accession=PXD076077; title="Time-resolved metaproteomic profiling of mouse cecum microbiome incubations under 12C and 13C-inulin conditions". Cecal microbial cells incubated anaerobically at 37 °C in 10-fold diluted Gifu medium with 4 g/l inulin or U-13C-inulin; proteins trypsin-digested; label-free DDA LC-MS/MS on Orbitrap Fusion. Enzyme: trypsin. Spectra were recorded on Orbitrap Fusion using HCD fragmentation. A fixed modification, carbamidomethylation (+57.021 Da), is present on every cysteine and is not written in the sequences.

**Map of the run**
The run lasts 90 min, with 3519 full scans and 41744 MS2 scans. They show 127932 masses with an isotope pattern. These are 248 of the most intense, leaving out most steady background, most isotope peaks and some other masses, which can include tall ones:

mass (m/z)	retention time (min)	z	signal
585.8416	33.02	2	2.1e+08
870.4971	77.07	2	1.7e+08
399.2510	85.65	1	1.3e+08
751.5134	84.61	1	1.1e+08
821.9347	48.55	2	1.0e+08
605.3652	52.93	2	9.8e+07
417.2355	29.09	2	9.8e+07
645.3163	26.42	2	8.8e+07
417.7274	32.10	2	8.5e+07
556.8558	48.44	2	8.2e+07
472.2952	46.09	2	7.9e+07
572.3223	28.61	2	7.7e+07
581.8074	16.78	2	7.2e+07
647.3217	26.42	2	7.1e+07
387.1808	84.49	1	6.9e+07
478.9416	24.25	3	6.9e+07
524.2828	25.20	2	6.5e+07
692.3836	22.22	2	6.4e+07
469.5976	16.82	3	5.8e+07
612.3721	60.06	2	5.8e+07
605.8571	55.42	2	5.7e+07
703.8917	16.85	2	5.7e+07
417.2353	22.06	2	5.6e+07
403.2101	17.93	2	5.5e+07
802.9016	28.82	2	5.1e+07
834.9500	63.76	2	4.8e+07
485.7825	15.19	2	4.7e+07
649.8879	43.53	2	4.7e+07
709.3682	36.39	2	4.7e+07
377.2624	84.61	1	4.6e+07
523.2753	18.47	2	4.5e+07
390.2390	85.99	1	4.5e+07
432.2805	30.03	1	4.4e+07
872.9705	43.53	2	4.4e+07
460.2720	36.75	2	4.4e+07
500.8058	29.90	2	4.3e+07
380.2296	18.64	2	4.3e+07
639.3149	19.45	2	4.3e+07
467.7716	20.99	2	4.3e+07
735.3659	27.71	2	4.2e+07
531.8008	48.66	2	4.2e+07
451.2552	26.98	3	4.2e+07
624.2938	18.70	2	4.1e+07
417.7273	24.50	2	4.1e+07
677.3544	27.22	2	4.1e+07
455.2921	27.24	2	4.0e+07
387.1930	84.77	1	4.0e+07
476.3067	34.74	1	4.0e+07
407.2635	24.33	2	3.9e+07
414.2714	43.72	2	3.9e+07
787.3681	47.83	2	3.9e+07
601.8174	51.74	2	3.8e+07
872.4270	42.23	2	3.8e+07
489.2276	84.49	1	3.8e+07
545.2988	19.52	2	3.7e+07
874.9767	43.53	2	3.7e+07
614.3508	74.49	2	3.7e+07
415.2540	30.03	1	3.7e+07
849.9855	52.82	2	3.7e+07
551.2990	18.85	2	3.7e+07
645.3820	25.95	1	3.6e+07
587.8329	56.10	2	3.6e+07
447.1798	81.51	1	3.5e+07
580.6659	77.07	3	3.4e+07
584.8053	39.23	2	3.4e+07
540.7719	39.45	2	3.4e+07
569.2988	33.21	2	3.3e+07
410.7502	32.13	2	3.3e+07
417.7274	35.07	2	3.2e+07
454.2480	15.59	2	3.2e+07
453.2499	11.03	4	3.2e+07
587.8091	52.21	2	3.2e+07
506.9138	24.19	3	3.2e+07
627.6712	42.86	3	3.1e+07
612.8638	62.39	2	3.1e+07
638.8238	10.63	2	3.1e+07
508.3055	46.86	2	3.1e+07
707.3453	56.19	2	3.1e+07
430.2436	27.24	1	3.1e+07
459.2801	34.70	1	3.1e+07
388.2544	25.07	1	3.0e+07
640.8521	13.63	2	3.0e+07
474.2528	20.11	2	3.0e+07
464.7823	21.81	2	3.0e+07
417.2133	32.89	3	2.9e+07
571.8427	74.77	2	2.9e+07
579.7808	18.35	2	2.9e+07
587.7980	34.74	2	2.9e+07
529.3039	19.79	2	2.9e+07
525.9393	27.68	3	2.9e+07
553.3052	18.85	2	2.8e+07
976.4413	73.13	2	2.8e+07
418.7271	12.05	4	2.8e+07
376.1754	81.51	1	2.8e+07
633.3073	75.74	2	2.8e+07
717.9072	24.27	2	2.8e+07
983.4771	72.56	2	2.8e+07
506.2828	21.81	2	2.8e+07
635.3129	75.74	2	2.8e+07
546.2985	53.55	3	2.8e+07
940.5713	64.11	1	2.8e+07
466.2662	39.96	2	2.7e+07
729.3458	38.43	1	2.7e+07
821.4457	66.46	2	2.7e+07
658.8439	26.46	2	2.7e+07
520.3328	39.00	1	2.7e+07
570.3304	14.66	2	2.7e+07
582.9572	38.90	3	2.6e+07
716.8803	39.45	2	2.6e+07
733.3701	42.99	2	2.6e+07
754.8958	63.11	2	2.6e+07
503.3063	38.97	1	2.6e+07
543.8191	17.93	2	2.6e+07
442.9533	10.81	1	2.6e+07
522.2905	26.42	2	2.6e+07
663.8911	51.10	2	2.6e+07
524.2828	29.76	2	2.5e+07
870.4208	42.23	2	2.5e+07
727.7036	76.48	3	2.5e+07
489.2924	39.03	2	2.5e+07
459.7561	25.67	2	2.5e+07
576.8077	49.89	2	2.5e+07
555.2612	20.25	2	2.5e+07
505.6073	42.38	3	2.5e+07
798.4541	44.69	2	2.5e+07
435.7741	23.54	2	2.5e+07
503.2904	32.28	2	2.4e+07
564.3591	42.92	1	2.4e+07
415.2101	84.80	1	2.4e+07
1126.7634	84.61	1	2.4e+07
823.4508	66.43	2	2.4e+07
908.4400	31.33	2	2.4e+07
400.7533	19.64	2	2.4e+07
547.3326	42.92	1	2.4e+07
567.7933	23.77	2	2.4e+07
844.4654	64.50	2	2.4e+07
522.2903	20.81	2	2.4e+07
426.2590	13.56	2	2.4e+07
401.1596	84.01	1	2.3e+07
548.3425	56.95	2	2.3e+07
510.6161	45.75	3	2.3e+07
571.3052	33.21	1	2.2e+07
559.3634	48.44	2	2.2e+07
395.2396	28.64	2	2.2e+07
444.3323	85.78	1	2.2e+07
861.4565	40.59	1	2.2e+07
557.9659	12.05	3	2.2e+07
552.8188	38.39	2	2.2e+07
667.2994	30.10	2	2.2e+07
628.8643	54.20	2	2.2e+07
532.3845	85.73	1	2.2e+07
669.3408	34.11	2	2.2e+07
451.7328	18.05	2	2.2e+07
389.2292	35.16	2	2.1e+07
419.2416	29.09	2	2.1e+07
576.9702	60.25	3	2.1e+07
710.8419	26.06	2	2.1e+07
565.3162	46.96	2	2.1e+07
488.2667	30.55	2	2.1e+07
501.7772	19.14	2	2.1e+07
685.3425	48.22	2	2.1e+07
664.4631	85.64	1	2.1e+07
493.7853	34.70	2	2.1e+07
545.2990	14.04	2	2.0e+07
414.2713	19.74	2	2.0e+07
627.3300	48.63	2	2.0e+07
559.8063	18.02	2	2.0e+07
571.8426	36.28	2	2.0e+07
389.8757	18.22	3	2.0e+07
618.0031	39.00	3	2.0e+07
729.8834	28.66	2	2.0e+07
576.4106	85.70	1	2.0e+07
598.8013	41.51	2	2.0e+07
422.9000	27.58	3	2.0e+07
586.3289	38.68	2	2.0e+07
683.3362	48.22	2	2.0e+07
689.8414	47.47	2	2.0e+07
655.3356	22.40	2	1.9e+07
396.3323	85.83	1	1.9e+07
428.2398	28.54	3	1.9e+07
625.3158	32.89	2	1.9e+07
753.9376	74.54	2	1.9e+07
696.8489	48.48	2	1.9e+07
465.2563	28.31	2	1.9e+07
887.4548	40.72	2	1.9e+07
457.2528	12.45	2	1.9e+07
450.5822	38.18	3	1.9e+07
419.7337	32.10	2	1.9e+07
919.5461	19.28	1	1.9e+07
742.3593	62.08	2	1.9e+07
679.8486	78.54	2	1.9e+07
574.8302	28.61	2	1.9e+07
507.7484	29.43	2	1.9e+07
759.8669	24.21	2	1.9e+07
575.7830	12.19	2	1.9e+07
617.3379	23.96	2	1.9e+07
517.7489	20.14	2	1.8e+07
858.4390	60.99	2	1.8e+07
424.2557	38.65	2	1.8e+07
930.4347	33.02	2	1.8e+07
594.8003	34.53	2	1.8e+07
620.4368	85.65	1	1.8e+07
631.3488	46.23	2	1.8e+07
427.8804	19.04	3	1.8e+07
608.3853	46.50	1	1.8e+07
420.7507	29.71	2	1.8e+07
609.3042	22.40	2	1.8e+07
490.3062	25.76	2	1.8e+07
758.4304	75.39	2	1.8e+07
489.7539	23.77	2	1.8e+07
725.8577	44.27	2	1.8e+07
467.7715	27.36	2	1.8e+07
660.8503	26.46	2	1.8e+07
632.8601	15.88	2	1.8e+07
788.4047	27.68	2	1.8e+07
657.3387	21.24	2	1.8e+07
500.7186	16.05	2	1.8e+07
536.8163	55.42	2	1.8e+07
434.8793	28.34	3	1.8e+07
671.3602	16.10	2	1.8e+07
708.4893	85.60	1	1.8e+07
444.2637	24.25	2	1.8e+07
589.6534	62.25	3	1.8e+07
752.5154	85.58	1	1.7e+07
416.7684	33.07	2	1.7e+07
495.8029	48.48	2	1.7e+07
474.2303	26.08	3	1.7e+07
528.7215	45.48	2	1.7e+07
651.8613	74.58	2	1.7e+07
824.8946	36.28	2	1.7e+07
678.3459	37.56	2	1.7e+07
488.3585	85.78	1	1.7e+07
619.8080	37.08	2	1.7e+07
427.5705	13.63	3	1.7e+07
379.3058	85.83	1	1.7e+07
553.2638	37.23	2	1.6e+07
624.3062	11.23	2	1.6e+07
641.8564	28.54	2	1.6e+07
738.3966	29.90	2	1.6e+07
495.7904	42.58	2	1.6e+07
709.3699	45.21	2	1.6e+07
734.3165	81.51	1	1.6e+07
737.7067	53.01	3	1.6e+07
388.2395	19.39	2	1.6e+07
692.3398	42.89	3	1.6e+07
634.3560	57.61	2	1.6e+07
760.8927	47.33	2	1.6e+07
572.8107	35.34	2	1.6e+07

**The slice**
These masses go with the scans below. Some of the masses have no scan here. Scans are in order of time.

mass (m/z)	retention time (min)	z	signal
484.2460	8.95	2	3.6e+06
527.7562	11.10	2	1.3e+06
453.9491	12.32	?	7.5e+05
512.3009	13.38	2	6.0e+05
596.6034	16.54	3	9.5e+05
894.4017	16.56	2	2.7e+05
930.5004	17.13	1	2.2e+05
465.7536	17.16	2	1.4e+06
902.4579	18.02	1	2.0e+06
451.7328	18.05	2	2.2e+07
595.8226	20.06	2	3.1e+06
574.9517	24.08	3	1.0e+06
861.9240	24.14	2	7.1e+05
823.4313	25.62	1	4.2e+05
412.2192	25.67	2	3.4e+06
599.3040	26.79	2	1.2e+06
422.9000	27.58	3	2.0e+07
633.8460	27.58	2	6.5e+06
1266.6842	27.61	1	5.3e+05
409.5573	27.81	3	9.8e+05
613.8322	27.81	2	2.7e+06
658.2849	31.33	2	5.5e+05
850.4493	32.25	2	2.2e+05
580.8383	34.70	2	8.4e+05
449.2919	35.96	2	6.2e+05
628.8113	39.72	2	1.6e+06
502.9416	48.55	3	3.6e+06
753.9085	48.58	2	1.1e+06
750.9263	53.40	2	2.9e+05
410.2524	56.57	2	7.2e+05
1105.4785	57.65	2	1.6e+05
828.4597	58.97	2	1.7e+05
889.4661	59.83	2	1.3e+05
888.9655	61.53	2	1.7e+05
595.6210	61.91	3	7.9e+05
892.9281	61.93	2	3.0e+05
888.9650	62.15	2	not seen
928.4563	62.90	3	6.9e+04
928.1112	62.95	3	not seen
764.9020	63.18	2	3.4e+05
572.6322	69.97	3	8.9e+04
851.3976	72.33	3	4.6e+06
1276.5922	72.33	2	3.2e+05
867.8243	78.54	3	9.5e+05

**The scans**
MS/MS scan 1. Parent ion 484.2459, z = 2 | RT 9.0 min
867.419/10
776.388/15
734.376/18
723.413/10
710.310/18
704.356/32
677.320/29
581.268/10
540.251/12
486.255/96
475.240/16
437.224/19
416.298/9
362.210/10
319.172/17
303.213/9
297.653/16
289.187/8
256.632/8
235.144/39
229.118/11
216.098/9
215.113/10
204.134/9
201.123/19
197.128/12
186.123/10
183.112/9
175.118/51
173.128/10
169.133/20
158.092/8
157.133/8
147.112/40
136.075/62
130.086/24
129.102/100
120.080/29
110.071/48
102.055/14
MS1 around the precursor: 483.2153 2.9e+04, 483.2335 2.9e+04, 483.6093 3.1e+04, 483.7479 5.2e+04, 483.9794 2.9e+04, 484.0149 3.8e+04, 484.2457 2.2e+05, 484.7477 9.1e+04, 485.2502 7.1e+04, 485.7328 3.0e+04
Top candidate: no confident match

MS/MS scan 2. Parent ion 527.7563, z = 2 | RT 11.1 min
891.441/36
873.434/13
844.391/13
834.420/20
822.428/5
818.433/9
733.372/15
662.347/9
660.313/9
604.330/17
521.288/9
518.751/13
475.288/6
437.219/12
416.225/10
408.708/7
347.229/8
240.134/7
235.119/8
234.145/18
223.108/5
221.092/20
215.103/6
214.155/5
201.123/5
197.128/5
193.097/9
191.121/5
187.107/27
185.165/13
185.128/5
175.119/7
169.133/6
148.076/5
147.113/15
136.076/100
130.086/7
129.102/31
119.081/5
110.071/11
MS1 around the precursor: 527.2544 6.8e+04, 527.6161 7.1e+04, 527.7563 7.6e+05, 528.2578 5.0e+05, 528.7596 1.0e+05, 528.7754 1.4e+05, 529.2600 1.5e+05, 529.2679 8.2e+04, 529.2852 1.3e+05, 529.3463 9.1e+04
Top candidate: YGTEEQISK (99%)
Marked peaks: 129.102: y1-18; 130.086: y1-17; 136.076: immonium Y; 147.113: y1; 193.097: a2; 201.123: int(IS); 221.092: b2; 234.145: y2; 347.229: y3; 408.708: y7-18^2; 437.219: y8-18^2; 475.288: y4; 518.751: precursor-18^2; 604.330: y5; 733.372: y6; 834.420: y7; 873.434: y8-18; 891.441: y8

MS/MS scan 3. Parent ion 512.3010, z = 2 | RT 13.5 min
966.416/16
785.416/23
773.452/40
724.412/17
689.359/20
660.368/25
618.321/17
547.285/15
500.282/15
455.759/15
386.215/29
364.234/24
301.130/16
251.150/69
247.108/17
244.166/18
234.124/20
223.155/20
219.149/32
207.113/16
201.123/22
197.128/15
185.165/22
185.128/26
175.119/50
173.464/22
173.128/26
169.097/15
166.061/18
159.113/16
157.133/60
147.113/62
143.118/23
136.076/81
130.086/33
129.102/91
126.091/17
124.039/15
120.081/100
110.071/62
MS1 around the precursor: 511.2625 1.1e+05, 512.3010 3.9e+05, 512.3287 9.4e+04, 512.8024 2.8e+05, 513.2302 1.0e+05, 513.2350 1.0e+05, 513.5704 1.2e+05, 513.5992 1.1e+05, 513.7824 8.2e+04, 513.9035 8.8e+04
Top candidate: LHLLAGQSGK (50%) / IHLLAGQSGK (50%)
Marked peaks (first sequence): 110.071: immonium H; 129.102: y1-18; 130.086: y1-17; 147.113: y1; 223.155: a2; 251.150: b2; 364.234: b3; 455.759: y9^2; 547.285: y6; 660.368: y7; 773.452: y8

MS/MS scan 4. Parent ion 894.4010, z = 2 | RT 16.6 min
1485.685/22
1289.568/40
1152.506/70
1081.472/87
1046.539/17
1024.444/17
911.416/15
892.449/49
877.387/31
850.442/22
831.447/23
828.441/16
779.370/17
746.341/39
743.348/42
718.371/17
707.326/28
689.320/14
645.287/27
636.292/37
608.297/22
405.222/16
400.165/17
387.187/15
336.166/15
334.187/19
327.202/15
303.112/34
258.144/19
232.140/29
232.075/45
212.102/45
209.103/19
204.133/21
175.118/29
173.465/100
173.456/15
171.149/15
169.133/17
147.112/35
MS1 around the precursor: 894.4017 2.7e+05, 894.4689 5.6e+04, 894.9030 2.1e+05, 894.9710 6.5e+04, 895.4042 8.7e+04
Top candidate: ACAPVHAGFMGGGGNQEK (99%)
Marked peaks: 147.112: y1; 209.103: int(HA); 232.075: b2; 258.144: y2-18; 303.112: b3; 334.187: int(PVH); 387.187: y3-17; 400.165: b4; 405.222: int(APVH); 608.297: a6; 636.292: b6; 645.287: y13^2; 689.320: y7; 707.326: b7; 743.348: y15^2; 746.341: y8; 877.387: y9; 911.416: b9; 1024.444: y10; 1081.472: y11; 1152.506: y12; 1289.568: y13; 1485.685: y15

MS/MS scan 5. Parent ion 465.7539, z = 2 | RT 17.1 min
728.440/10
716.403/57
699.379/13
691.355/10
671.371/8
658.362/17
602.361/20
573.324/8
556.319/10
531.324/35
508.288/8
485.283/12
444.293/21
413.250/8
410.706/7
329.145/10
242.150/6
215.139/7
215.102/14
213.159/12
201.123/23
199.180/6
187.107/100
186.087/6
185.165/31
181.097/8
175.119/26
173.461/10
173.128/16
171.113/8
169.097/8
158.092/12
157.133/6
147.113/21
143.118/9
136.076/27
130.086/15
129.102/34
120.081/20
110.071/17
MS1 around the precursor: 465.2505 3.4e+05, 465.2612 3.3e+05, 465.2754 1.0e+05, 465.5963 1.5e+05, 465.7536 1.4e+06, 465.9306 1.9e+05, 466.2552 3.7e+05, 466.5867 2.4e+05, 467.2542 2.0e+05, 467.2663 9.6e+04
Top candidate: DVNASGVIR (90%)
Marked peaks: 158.092: y1-17; 175.119: y1; 185.165: int(VI-28); 186.087: int(NA); 187.107: a2; 213.159: int(VI); 215.102: b2; 329.145: b3; 444.293: y4; 531.324: y5; 602.361: y6; 699.379: y7-17; 716.403: y7

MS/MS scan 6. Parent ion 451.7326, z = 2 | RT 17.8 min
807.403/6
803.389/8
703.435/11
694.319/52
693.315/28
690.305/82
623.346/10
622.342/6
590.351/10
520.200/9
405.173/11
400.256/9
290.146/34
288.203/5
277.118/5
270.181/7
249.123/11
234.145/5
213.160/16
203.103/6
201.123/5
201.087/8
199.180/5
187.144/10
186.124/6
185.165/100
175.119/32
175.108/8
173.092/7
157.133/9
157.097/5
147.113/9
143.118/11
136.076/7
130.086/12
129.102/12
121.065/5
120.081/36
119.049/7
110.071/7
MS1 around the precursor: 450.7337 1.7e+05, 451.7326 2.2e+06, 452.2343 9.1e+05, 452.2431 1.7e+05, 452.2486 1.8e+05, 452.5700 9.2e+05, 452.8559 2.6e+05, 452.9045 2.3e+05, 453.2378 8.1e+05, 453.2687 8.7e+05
Top candidate: VIGIDDDR (99%)
Marked peaks: 175.119: y1; 185.165: a2; 213.160: b2; 270.181: b3; 290.146: y2; 405.173: y3; 520.200: y4; 690.305: y6; 803.389: y7

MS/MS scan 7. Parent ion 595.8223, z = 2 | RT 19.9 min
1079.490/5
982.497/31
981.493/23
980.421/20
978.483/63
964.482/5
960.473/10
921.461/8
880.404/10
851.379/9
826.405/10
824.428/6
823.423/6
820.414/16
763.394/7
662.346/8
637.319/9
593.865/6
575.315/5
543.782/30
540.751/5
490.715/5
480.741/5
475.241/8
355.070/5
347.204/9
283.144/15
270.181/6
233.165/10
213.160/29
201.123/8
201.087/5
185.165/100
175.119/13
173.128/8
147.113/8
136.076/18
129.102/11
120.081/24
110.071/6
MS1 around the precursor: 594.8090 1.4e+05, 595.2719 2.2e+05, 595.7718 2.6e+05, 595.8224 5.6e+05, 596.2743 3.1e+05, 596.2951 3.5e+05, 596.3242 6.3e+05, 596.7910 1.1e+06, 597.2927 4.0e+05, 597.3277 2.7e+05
Top candidate: VIGTGTSLDTAR (99%)
Marked peaks: 173.128: int(SL-28); 175.119: y1; 185.165: a2; 201.123: int(SL); 213.160: b2; 270.181: b3; 347.204: y3; 480.741: y10-18^2; 575.315: y5; 662.346: y6; 763.394: y7; 820.414: y8; 921.461: y9; 960.473: y10-18; 978.483: y10

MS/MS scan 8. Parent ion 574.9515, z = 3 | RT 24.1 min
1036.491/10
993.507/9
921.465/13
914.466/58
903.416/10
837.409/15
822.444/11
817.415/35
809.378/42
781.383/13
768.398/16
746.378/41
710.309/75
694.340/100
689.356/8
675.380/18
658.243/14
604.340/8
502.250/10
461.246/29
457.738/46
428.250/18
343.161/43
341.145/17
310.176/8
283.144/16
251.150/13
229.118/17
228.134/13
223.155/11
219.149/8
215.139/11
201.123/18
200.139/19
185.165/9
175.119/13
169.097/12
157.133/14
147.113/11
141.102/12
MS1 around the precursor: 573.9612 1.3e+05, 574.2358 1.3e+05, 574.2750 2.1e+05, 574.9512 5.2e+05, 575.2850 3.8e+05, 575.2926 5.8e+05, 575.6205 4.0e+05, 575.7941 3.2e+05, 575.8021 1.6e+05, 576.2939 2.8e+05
Top candidate: HIGADTDVPAGDIGTGAR (90%)
Marked peaks: 141.102: int(PA-28); 169.097: int(PA); 175.119: y1; 201.123: int(DI-28); 223.155: a2; 229.118: int(DI); 251.150: b2; 341.145: int(PAGD); 343.161: int(GDIG); 457.738: y10^2; 461.246: y5; 689.356: y7; 710.309: b7; 746.378: y8; 781.383: a8; 809.378: b8; 817.415: y9; 914.466: y10

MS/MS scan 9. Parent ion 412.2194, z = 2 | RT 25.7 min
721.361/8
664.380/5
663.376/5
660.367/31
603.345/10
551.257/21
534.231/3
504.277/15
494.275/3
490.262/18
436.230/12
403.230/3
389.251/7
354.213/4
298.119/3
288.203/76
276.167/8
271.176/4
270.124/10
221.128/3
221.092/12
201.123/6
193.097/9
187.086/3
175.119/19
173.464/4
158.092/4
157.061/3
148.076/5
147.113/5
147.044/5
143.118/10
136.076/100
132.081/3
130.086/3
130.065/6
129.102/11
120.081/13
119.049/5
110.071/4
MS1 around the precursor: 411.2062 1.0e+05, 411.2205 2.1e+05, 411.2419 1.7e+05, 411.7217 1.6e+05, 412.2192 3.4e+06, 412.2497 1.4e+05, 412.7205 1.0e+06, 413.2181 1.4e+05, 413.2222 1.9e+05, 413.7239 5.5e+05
Top candidate: YGISDIR (95%)
Marked peaks: 136.076: immonium Y; 158.092: y1-17; 175.119: y1; 193.097: a2; 201.123: int(IS); 221.092: b2; 271.176: y2-17; 288.203: y2; 403.230: y3; 490.262: y4; 603.345: y5; 660.367: y6

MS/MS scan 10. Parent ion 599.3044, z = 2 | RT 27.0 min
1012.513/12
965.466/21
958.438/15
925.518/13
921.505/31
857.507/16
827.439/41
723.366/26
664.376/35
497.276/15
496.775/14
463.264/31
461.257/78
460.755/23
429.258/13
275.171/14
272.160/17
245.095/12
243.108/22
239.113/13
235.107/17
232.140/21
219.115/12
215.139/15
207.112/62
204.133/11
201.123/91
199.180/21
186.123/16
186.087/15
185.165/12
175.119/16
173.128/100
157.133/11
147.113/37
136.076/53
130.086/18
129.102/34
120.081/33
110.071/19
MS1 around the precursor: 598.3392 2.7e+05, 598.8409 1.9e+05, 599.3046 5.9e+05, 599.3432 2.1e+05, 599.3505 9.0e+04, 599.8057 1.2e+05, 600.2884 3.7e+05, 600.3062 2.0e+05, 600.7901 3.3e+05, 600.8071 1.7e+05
Top candidate: ANGQYGYLVGR (99%)
Marked peaks: 136.076: immonium Y; 175.119: y1; 186.087: b2; 232.140: y2; 243.108: b3; 664.376: y6; 827.439: y7; 1012.513: y9

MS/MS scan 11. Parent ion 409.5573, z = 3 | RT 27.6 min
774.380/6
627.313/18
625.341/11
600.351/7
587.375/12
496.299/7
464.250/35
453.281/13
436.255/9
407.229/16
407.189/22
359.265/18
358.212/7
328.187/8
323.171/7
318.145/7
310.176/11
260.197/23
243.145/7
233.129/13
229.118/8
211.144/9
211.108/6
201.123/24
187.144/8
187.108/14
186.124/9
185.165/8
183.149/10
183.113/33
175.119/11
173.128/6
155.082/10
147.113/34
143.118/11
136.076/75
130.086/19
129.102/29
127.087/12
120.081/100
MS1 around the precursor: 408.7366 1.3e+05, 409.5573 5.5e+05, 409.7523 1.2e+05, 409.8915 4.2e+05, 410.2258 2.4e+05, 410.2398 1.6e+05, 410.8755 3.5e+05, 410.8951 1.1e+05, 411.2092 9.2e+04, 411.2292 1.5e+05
Top candidate: KNPLFYGPYK (99%)
Marked peaks: 120.081: immonium F; 127.087: int(GP-28); 129.102: y1-18; 130.086: y1-17; 136.076: immonium Y; 147.113: y1; 155.082: int(GP); 183.149: int(PL-28); 211.144: int(PL); 243.145: b2; 310.176: y2; 318.145: int(YGP); 323.171: b3-17; 358.212: int(PLF); 407.229: y3; 436.255: b4-17; 453.281: b4; 464.250: y4; 600.351: b5; 627.313: y5; 774.380: y6

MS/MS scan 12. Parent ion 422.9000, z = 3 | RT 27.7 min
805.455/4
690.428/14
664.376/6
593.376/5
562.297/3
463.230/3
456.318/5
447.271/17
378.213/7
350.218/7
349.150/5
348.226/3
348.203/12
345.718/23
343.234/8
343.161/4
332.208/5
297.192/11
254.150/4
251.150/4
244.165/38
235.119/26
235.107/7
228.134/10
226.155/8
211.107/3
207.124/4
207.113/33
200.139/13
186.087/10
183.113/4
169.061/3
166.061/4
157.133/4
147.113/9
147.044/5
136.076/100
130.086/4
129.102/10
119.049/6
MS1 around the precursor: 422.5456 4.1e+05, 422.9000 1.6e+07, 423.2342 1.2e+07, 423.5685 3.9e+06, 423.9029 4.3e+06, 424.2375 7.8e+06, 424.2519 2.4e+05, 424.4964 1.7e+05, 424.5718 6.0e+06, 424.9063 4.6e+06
Top candidate: YANLDPHIVPK (99%)
Marked peaks: 129.102: y1-18; 130.086: y1-17; 136.076: immonium Y; 147.113: y1; 186.087: int(AN); 200.139: int(NL-28); 207.113: a2; 207.124: int(PH-28); 226.155: y2-18; 228.134: int(NL); 235.107: b2; 235.119: int(PH); 244.165: y2; 251.150: int(HI); 297.192: y5^2; 343.161: int(NLD); 343.234: y3; 345.718: y6^2; 348.203: int(PHI); 349.150: b3; 350.218: int(HIV); 447.271: int(PHIV); 456.318: y4; 463.230: int(LDPH); 593.376: y5; 690.428: y6; 805.455: y7

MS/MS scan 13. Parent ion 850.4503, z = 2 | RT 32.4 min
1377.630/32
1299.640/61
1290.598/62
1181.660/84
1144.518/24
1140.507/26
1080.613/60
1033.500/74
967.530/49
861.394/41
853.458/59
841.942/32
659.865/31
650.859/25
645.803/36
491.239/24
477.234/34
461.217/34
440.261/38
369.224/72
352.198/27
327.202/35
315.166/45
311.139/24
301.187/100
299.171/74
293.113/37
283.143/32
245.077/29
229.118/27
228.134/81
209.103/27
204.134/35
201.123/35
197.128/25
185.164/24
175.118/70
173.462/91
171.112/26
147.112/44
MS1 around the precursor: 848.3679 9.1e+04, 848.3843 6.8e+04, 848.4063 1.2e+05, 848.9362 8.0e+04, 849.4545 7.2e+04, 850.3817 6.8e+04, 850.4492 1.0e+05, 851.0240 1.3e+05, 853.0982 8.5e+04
Top candidate: YFAHTLNNTVVAPPR (99%)
Marked peaks: 175.118: y1; 283.143: a2; 311.139: b2; 315.166: int(NTV); 352.198: y3-17; 369.224: y3; 440.261: y4; 650.859: y12-18^2; 659.865: y12^2; 841.942: precursor-17^2; 967.530: y9; 1080.613: y10; 1181.660: y11

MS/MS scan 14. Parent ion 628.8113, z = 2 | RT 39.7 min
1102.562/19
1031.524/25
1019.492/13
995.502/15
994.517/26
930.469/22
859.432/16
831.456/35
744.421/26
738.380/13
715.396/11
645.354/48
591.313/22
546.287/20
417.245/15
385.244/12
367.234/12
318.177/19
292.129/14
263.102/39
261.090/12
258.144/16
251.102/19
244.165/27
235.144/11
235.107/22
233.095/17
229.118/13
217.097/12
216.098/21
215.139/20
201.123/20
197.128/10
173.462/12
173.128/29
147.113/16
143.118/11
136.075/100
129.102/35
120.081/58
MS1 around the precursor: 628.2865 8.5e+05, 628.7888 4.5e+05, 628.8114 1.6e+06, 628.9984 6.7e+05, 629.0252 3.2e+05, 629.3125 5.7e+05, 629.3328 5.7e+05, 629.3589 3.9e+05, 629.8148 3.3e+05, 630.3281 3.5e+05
Top candidate: FDYSVVEVNGK (99%)
Marked peaks: 120.081: immonium F; 129.102: y1-18; 136.075: immonium Y; 147.113: y1; 201.123: int(VE-28); 229.118: int(VE); 235.107: a2; 251.102: int(YS); 263.102: b2; 318.177: y3; 417.245: y4; 546.287: y5; 645.354: y6; 744.421: y7; 831.456: y8; 994.517: y9

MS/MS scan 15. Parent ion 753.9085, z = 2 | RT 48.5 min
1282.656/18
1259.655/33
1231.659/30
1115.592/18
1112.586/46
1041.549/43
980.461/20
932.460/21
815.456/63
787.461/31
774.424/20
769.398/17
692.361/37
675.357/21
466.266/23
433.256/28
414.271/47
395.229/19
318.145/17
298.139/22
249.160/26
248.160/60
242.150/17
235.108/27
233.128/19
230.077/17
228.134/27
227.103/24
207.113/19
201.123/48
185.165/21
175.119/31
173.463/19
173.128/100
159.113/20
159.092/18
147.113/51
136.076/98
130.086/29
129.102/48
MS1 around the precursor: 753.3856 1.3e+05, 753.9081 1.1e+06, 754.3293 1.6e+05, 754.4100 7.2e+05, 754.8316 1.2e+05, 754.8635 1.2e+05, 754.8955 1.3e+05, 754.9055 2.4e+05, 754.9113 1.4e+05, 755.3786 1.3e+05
Top candidate: LYRPWVPEAFTK (99%)
Marked peaks: 129.102: y1-18; 130.086: y1-17; 136.076: immonium Y; 147.113: y1; 159.092: immonium W; 227.103: int(PE); 248.160: y2; 249.160: a2; 298.139: int(PEA); 395.229: y3; 433.256: b3; 466.266: y4; 692.361: y6; 787.461: a6; 815.456: b6; 1041.549: b8; 1112.586: b9; 1231.659: a10; 1259.655: b10

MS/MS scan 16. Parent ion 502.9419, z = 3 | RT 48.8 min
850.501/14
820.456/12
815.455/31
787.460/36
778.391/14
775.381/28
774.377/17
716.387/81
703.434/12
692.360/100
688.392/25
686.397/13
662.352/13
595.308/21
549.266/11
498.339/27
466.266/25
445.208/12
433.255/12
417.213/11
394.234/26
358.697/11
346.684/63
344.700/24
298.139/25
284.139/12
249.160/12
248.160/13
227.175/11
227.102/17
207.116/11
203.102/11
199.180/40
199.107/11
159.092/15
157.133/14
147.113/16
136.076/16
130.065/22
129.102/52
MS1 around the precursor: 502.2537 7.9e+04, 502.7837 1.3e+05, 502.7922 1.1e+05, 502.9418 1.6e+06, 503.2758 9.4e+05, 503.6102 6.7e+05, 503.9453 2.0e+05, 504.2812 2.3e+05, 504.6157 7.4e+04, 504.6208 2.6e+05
The same neutral mass as scan 15, in a different charge state and at about the same time. The peaks in common include scan 15's b3, b6, y1, y2, y4 and y6.
Top candidate: LYRPWVPEAFTK (99%)
Marked peaks: 129.102: y1-18; 136.076: immonium Y; 147.113: y1; 159.092: immonium W; 199.107: int(PE-28); 227.102: int(PE); 248.160: y2; 249.160: a2; 284.139: int(PW); 298.139: int(PEA); 346.684: y6^2; 358.697: b5^2; 433.255: b3; 445.208: int(PEAF); 466.266: y4; 595.308: y5; 688.392: a5; 692.360: y6; 716.387: b5; 787.460: a6; 815.455: b6

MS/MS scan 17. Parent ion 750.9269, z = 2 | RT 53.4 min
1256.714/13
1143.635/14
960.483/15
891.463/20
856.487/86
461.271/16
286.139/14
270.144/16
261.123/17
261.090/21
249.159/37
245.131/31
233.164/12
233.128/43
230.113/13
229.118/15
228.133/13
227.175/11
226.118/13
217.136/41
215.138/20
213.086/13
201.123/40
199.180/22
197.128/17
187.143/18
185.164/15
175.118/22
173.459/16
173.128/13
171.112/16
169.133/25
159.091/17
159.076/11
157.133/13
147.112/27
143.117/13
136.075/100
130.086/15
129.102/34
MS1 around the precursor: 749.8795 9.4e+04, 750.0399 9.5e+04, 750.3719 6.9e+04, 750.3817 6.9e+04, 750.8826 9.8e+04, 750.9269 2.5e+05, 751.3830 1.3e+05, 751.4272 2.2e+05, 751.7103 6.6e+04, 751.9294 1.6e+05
Top candidate: IMLSSLPGAAVSQVK (90%)
Marked peaks: 129.102: y1-18; 130.086: y1-17; 147.112: y1; 217.136: a2; 226.118: int(PGA); 245.131: b2; 461.271: y4; 856.487: y9; 1143.635: y12; 1256.714: y13

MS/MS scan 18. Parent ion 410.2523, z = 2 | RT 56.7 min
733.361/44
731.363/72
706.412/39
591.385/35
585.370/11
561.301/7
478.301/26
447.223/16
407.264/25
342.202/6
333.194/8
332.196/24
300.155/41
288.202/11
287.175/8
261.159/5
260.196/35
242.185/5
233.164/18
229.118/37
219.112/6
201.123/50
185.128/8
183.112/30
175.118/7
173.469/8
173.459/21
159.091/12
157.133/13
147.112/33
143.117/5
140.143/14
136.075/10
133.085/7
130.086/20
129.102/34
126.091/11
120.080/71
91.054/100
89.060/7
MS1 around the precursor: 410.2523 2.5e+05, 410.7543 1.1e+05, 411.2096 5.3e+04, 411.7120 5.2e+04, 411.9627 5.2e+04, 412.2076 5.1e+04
Top candidate: LDIAFIK (95%)
Marked peaks: 120.080: immonium F; 129.102: y1-18; 130.086: y1-17; 147.112: y1; 201.123: a2; 229.118: b2; 242.185: y2-18; 260.196: y2; 300.155: int(DIA); 332.196: int(IAF); 342.202: b3; 407.264: y3; 447.223: int(DIAF); 478.301: y4; 591.385: y5; 706.412: y6

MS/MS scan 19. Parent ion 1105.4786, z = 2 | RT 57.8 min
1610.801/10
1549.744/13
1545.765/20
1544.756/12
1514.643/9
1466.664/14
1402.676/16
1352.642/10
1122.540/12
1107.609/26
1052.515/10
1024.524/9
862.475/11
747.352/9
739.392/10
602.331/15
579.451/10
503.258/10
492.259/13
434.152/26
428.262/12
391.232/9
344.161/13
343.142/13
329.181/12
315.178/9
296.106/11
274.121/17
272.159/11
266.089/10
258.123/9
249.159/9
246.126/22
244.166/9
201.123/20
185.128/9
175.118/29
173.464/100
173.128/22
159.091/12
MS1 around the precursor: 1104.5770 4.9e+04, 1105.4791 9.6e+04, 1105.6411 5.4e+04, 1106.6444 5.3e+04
Top candidate: CLCYFNTETNCAAILGM[Oxidation]R (90%)
Marked peaks: 175.118: y1; 246.126: a2; 274.121: b2; 315.178: y3-64; 428.262: y4-64; 434.152: b3; 492.259: y4; 1122.540: y10; 1352.642: y12; 1402.676: y13-64; 1466.664: y13; 1549.744: y14-64

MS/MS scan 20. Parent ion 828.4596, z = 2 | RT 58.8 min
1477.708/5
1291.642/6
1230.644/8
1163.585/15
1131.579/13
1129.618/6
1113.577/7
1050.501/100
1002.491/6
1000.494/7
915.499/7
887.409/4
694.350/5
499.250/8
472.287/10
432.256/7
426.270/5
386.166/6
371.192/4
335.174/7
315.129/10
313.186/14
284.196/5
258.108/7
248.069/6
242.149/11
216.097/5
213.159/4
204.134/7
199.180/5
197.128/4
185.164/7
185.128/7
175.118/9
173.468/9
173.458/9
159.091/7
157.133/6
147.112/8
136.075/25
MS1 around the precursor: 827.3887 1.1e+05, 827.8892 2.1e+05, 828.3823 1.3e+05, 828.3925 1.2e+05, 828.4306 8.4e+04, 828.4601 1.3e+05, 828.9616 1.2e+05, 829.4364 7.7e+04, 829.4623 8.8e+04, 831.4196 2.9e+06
Top candidate: IAQIVSEWTGVPVTR (99%)
Marked peaks: 157.133: a2; 159.091: immonium W; 175.118: y1; 185.128: b2; 313.186: b3; 426.270: b4; 472.287: y4; 915.499: y8; 1131.579: y10; 1230.644: y11

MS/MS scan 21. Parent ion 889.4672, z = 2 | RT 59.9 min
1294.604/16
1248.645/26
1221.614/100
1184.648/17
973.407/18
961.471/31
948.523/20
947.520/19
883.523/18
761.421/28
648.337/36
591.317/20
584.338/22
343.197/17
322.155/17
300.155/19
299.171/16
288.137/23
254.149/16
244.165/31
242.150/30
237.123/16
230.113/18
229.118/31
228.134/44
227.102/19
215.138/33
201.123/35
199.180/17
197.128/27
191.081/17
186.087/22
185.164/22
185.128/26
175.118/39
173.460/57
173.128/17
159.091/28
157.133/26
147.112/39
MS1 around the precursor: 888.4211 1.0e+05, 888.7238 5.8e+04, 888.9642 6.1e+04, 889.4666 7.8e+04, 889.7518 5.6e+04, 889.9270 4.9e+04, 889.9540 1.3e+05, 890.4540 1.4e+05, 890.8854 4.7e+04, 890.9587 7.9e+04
Top candidate: GMVQLSDVSVLGPM[Oxidation]VTK via the M+1 peak (85%)
Marked peaks: 147.112: y1; 288.137: b3; 584.338: y6-64; 591.317: y5; 648.337: y6; 761.421: y7; 883.523: y9-64; 947.520: y9; 948.523: y9 isotope; 1184.648: y12-64; 1248.645: y12

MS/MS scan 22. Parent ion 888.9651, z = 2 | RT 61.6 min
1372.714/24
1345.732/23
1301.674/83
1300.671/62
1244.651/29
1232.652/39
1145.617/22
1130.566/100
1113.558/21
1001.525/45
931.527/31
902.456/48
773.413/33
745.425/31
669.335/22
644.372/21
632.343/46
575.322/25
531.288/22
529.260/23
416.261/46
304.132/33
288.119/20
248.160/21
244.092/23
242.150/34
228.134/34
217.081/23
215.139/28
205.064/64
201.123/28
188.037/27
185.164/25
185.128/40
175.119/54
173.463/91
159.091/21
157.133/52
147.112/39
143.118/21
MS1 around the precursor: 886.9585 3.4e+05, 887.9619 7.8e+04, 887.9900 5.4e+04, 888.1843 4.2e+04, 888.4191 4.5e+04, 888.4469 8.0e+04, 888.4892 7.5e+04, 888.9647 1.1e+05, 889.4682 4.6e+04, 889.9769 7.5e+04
Top candidate: GM[Oxidation]VQLSDVSVLGPMVTK (99%)
Marked peaks: 147.112: y1; 205.064: b2; 248.160: y2; 304.132: b3; 575.322: y5; 632.343: y6; 745.425: y7; 931.527: y9; 1145.617: y11; 1232.652: y12; 1345.732: y13

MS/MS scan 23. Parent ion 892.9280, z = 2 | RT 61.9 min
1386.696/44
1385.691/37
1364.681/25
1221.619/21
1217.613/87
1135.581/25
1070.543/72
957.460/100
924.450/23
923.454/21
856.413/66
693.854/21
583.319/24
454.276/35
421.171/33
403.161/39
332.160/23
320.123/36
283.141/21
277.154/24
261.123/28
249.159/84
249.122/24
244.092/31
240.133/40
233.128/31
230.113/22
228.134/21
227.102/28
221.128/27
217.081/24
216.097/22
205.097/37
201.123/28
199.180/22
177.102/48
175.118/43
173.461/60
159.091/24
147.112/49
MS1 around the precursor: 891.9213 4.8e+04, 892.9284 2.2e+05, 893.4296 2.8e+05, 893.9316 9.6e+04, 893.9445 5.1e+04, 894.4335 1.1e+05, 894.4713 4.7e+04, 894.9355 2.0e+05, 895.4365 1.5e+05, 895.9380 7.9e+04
Top candidate: GFDTFFLTGTDEHGLK (99%)
Marked peaks: 147.112: y1; 177.102: a2; 205.097: b2; 217.081: int(DT); 221.128: int(TF-28); 249.122: int(TF); 320.123: b3; 403.161: b4-18; 421.171: b4; 454.276: y4; 583.319: y5; 856.413: y8; 957.460: y9; 1070.543: y10; 1217.613: y11; 1364.681: y12

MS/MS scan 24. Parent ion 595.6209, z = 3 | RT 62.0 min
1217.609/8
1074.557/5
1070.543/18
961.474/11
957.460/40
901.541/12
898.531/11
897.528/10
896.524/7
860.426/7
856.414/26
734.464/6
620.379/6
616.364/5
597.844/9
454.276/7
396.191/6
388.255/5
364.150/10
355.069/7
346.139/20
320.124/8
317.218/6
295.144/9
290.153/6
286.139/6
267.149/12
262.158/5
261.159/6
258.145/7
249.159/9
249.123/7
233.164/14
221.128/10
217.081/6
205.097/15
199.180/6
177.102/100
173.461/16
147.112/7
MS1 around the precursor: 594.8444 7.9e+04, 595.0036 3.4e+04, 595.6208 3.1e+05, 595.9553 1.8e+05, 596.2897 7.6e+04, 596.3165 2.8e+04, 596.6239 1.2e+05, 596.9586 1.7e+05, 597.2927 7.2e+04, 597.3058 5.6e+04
The same neutral mass as scan 23, at another charge and at about the same time. The peaks in common include scan 23's b2, b3, y1, y4, y8, y9, y10 and y11.
Top candidate: GFDTFFLTGTDEHGLK (99%)
Marked peaks: 147.112: y1; 177.102: a2; 205.097: b2; 217.081: int(DT); 221.128: int(TF-28); 233.164: int(FL-28); 249.123: int(TF); 261.159: int(FL); 267.149: int(FF-28); 295.144: int(FF); 317.218: y3; 320.124: b3; 346.139: int(FDT-18); 364.150: int(FDT); 396.191: int(TFF); 454.276: y4; 856.414: y8; 957.460: y9; 1070.543: y10; 1217.609: y11

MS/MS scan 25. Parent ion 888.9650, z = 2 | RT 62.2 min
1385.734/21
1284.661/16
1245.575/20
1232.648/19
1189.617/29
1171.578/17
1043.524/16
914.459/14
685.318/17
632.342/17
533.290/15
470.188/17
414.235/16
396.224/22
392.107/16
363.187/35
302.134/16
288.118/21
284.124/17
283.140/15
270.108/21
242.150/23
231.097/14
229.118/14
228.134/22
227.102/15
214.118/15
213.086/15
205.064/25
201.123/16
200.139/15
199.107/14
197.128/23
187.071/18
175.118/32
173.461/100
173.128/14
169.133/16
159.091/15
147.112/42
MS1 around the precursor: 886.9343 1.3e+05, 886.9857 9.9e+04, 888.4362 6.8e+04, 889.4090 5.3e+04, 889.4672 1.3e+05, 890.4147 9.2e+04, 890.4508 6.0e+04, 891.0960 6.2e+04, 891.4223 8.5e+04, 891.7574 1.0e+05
The same precursor as scan 22. The peaks in common include that scan's b2, y1, y6 and y12.
Top candidate: GM[Oxidation]VQLSDVSVLGPMVTK (90%)
Marked peaks: 147.112: y1; 205.064: b2; 414.235: y8-17^2; 632.342: y6; 1232.648: y12

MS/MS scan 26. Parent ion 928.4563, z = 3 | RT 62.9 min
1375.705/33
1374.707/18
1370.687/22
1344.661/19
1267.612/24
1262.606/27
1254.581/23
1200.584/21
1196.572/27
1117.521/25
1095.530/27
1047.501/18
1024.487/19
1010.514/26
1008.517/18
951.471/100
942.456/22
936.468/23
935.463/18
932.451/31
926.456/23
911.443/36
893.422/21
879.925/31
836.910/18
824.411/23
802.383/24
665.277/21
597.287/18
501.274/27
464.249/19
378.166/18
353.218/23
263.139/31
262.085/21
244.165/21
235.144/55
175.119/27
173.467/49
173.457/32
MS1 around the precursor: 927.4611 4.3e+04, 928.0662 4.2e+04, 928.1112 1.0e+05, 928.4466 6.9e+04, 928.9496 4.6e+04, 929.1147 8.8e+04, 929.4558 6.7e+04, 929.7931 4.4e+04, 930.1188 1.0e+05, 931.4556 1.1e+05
Top candidate: VYDTNGNFISGLYAAGEVSGGLHGNNR via the M+1 peak (70%) / VYDTN[Deamidated]GNFISGLYAAGEVSGGLHGNNR (15%)
Marked peaks (first sequence): 175.119: y1; 235.144: a2; 263.139: b2; 378.166: b3; 597.287: y5; 824.411: y8; 879.925: y18^2; 893.422: y9-18; 911.443: y9; 936.468: y19^2; 1010.514: y10; 1095.530: y22^2; 1196.572: y12; 1267.612: y13

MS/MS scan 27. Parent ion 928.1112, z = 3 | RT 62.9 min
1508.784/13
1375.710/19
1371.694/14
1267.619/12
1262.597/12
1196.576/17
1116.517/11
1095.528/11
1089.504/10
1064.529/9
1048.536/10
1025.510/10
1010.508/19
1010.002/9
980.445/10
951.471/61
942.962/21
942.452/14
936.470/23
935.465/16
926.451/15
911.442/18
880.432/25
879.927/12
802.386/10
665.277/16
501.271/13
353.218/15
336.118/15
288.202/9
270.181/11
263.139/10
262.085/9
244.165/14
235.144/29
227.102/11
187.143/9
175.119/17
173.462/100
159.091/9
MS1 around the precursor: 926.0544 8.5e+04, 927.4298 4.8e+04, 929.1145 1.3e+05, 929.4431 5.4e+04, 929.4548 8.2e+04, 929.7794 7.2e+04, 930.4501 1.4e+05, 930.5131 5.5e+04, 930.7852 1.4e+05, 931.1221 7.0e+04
Top candidate: VYDTNGNFISGLYAAGEVSGGLHGNNR (90%)
Marked peaks: 175.119: y1; 235.144: a2; 263.139: b2; 802.386: y24^3; 879.927: y18^2; 911.442: y9; 936.470: y19^2; 1010.002: y20^2; 1010.508: y10; 1095.528: y22^2; 1196.576: y12; 1267.619: y13

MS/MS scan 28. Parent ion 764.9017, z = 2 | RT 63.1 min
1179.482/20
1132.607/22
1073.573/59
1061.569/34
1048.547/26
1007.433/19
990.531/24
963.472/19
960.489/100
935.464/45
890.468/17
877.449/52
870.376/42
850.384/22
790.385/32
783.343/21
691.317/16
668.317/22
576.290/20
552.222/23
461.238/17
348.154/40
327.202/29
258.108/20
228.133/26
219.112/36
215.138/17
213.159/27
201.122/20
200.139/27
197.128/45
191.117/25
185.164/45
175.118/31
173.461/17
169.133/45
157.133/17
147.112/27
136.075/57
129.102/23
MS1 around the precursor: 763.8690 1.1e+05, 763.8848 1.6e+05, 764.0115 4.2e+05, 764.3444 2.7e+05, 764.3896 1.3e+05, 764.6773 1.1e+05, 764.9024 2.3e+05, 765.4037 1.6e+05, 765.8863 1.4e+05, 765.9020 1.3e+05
Top candidate: MGAPVIGLVDCAGIR (90%)
Marked peaks: 175.118: y1; 576.290: y5; 691.317: y6; 790.385: y7; 960.489: y9; 1073.573: y10

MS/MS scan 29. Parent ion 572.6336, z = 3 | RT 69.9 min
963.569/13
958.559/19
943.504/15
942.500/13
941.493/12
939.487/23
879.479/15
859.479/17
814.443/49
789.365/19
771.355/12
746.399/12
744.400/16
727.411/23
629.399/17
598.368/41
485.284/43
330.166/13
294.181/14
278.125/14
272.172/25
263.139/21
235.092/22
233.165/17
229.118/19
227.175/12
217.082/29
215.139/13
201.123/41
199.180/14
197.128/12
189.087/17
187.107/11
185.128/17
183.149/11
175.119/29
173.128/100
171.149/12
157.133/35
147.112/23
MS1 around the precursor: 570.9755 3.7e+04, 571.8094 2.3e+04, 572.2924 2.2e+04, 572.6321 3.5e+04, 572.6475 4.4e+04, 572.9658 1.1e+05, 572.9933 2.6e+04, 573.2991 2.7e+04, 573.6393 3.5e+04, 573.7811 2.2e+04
Top candidate: M[Oxidation]PCLVTALSELNVPR (70%)
Marked peaks: 175.119: y1; 272.172: y2; 330.166: int(LSE); 485.284: y4; 598.368: y5; 727.411: y6; 771.355: b7-18; 789.365: b7; 814.443: y7

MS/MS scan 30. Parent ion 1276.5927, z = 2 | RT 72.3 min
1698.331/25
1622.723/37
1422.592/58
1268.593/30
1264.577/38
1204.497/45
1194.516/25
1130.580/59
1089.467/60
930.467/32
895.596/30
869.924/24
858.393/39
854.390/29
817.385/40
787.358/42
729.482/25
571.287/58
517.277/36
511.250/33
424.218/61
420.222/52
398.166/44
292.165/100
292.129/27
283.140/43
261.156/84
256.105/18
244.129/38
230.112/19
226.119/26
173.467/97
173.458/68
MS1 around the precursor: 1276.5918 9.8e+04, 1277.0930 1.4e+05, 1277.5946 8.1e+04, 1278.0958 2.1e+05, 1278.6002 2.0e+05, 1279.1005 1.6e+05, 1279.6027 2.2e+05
Top candidate: AGYKPGQDISIAFDCAASEFYNK (99%)
Marked peaks: 230.112: int(AAS); 244.129: y2-17; 261.156: y2; 283.140: int(PGQ); 292.129: b3; 292.165: int(YK); 398.166: int(PGQD); 420.222: b4; 424.218: y3; 511.250: int(PGQDI); 517.277: b5; 571.287: y4; 787.358: y6; 817.385: b8; 858.393: y7; 930.467: b9; 1089.467: y9; 1130.580: b11; 1194.516: b22-18^2; 1204.497: y10; 1422.592: y12; 1622.723: y14

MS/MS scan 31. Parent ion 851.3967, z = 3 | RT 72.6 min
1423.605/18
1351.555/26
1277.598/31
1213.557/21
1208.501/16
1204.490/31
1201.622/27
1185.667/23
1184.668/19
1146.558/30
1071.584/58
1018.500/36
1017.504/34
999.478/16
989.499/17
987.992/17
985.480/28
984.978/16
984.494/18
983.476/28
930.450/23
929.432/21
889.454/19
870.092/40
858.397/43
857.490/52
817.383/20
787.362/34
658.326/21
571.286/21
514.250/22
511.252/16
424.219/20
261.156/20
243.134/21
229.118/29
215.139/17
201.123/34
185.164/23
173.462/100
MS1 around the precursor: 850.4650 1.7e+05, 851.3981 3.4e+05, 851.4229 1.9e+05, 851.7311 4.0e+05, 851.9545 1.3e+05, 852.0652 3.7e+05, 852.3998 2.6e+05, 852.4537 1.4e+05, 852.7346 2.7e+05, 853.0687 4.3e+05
Same neutral mass as scan 30, at another charge and at about the same time. Shared peaks include that scan's b8, y2, y3, y4, y6, y7 and y10.
Top candidate: AGYKPGQDISIAFDCAASEFYNK (99%)
Marked peaks: 261.156: y2; 424.219: y3; 511.252: int(PGQDI); 571.286: y4; 787.362: y6; 817.383: b8; 858.397: y7; 929.432: y8; 989.499: a10; 999.478: b10-18; 1017.504: b10; 1018.500: b10 isotope; 1201.622: b12; 1204.490: y10; 1351.555: y11

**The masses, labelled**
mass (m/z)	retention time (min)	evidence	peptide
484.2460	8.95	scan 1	unlabelled
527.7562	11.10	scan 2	YGTEEQISK
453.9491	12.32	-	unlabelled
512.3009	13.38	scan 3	LHLLAGQSGK (I or L uncertain)
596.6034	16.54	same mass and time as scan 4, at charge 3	ACAPVHAGFMGGGGNQEK
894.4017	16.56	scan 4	ACAPVHAGFMGGGGNQEK
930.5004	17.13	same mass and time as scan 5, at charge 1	DVNASGVIR
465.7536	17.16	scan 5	DVNASGVIR
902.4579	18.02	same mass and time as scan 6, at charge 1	VIGIDDDR
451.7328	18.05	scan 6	VIGIDDDR
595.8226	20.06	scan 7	VIGTGTSLDTAR
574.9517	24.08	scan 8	HIGADTDVPAGDIGTGAR
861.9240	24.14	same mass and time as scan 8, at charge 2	HIGADTDVPAGDIGTGAR
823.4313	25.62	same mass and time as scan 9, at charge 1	YGISDIR
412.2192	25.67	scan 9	YGISDIR
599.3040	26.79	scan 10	ANGQYGYLVGR
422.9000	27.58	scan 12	YANLDPHIVPK
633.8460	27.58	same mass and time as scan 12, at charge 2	YANLDPHIVPK
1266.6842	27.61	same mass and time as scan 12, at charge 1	YANLDPHIVPK
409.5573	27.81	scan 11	KNPLFYGPYK
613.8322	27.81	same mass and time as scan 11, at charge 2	KNPLFYGPYK
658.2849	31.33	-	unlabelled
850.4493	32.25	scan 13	YFAHTLNNTVVAPPR
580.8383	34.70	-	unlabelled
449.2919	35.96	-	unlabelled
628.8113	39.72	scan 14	FDYSVVEVNGK
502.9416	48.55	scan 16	LYRPWVPEAFTK
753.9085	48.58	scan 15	LYRPWVPEAFTK
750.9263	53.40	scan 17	IMLSSLPGAAVSQVK
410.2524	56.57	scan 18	LDIAFIK
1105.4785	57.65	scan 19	CLCYFNTETNCAAILGM[Oxidation]R
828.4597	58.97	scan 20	IAQIVSEWTGVPVTR
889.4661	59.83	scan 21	GMVQLSDVSVLGPM[Oxidation]VTK via the M+1 peak
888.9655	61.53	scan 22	GM[Oxidation]VQLSDVSVLGPMVTK
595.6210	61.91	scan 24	GFDTFFLTGTDEHGLK
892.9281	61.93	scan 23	GFDTFFLTGTDEHGLK
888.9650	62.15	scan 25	GM[Oxidation]VQLSDVSVLGPMVTK
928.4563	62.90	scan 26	VYDTNGNFISGLYAAGEVSGGLHGNNR via the M+1 peak (uncertain)
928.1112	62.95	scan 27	VYDTNGNFISGLYAAGEVSGGLHGNNR
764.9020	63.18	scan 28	MGAPVIGLVDCAGIR
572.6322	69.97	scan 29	M[Oxidation]PCLVTALSELNVPR (uncertain)
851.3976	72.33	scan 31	AGYKPGQDISIAFDCAASEFYNK
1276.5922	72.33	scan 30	AGYKPGQDISIAFDCAASEFYNK
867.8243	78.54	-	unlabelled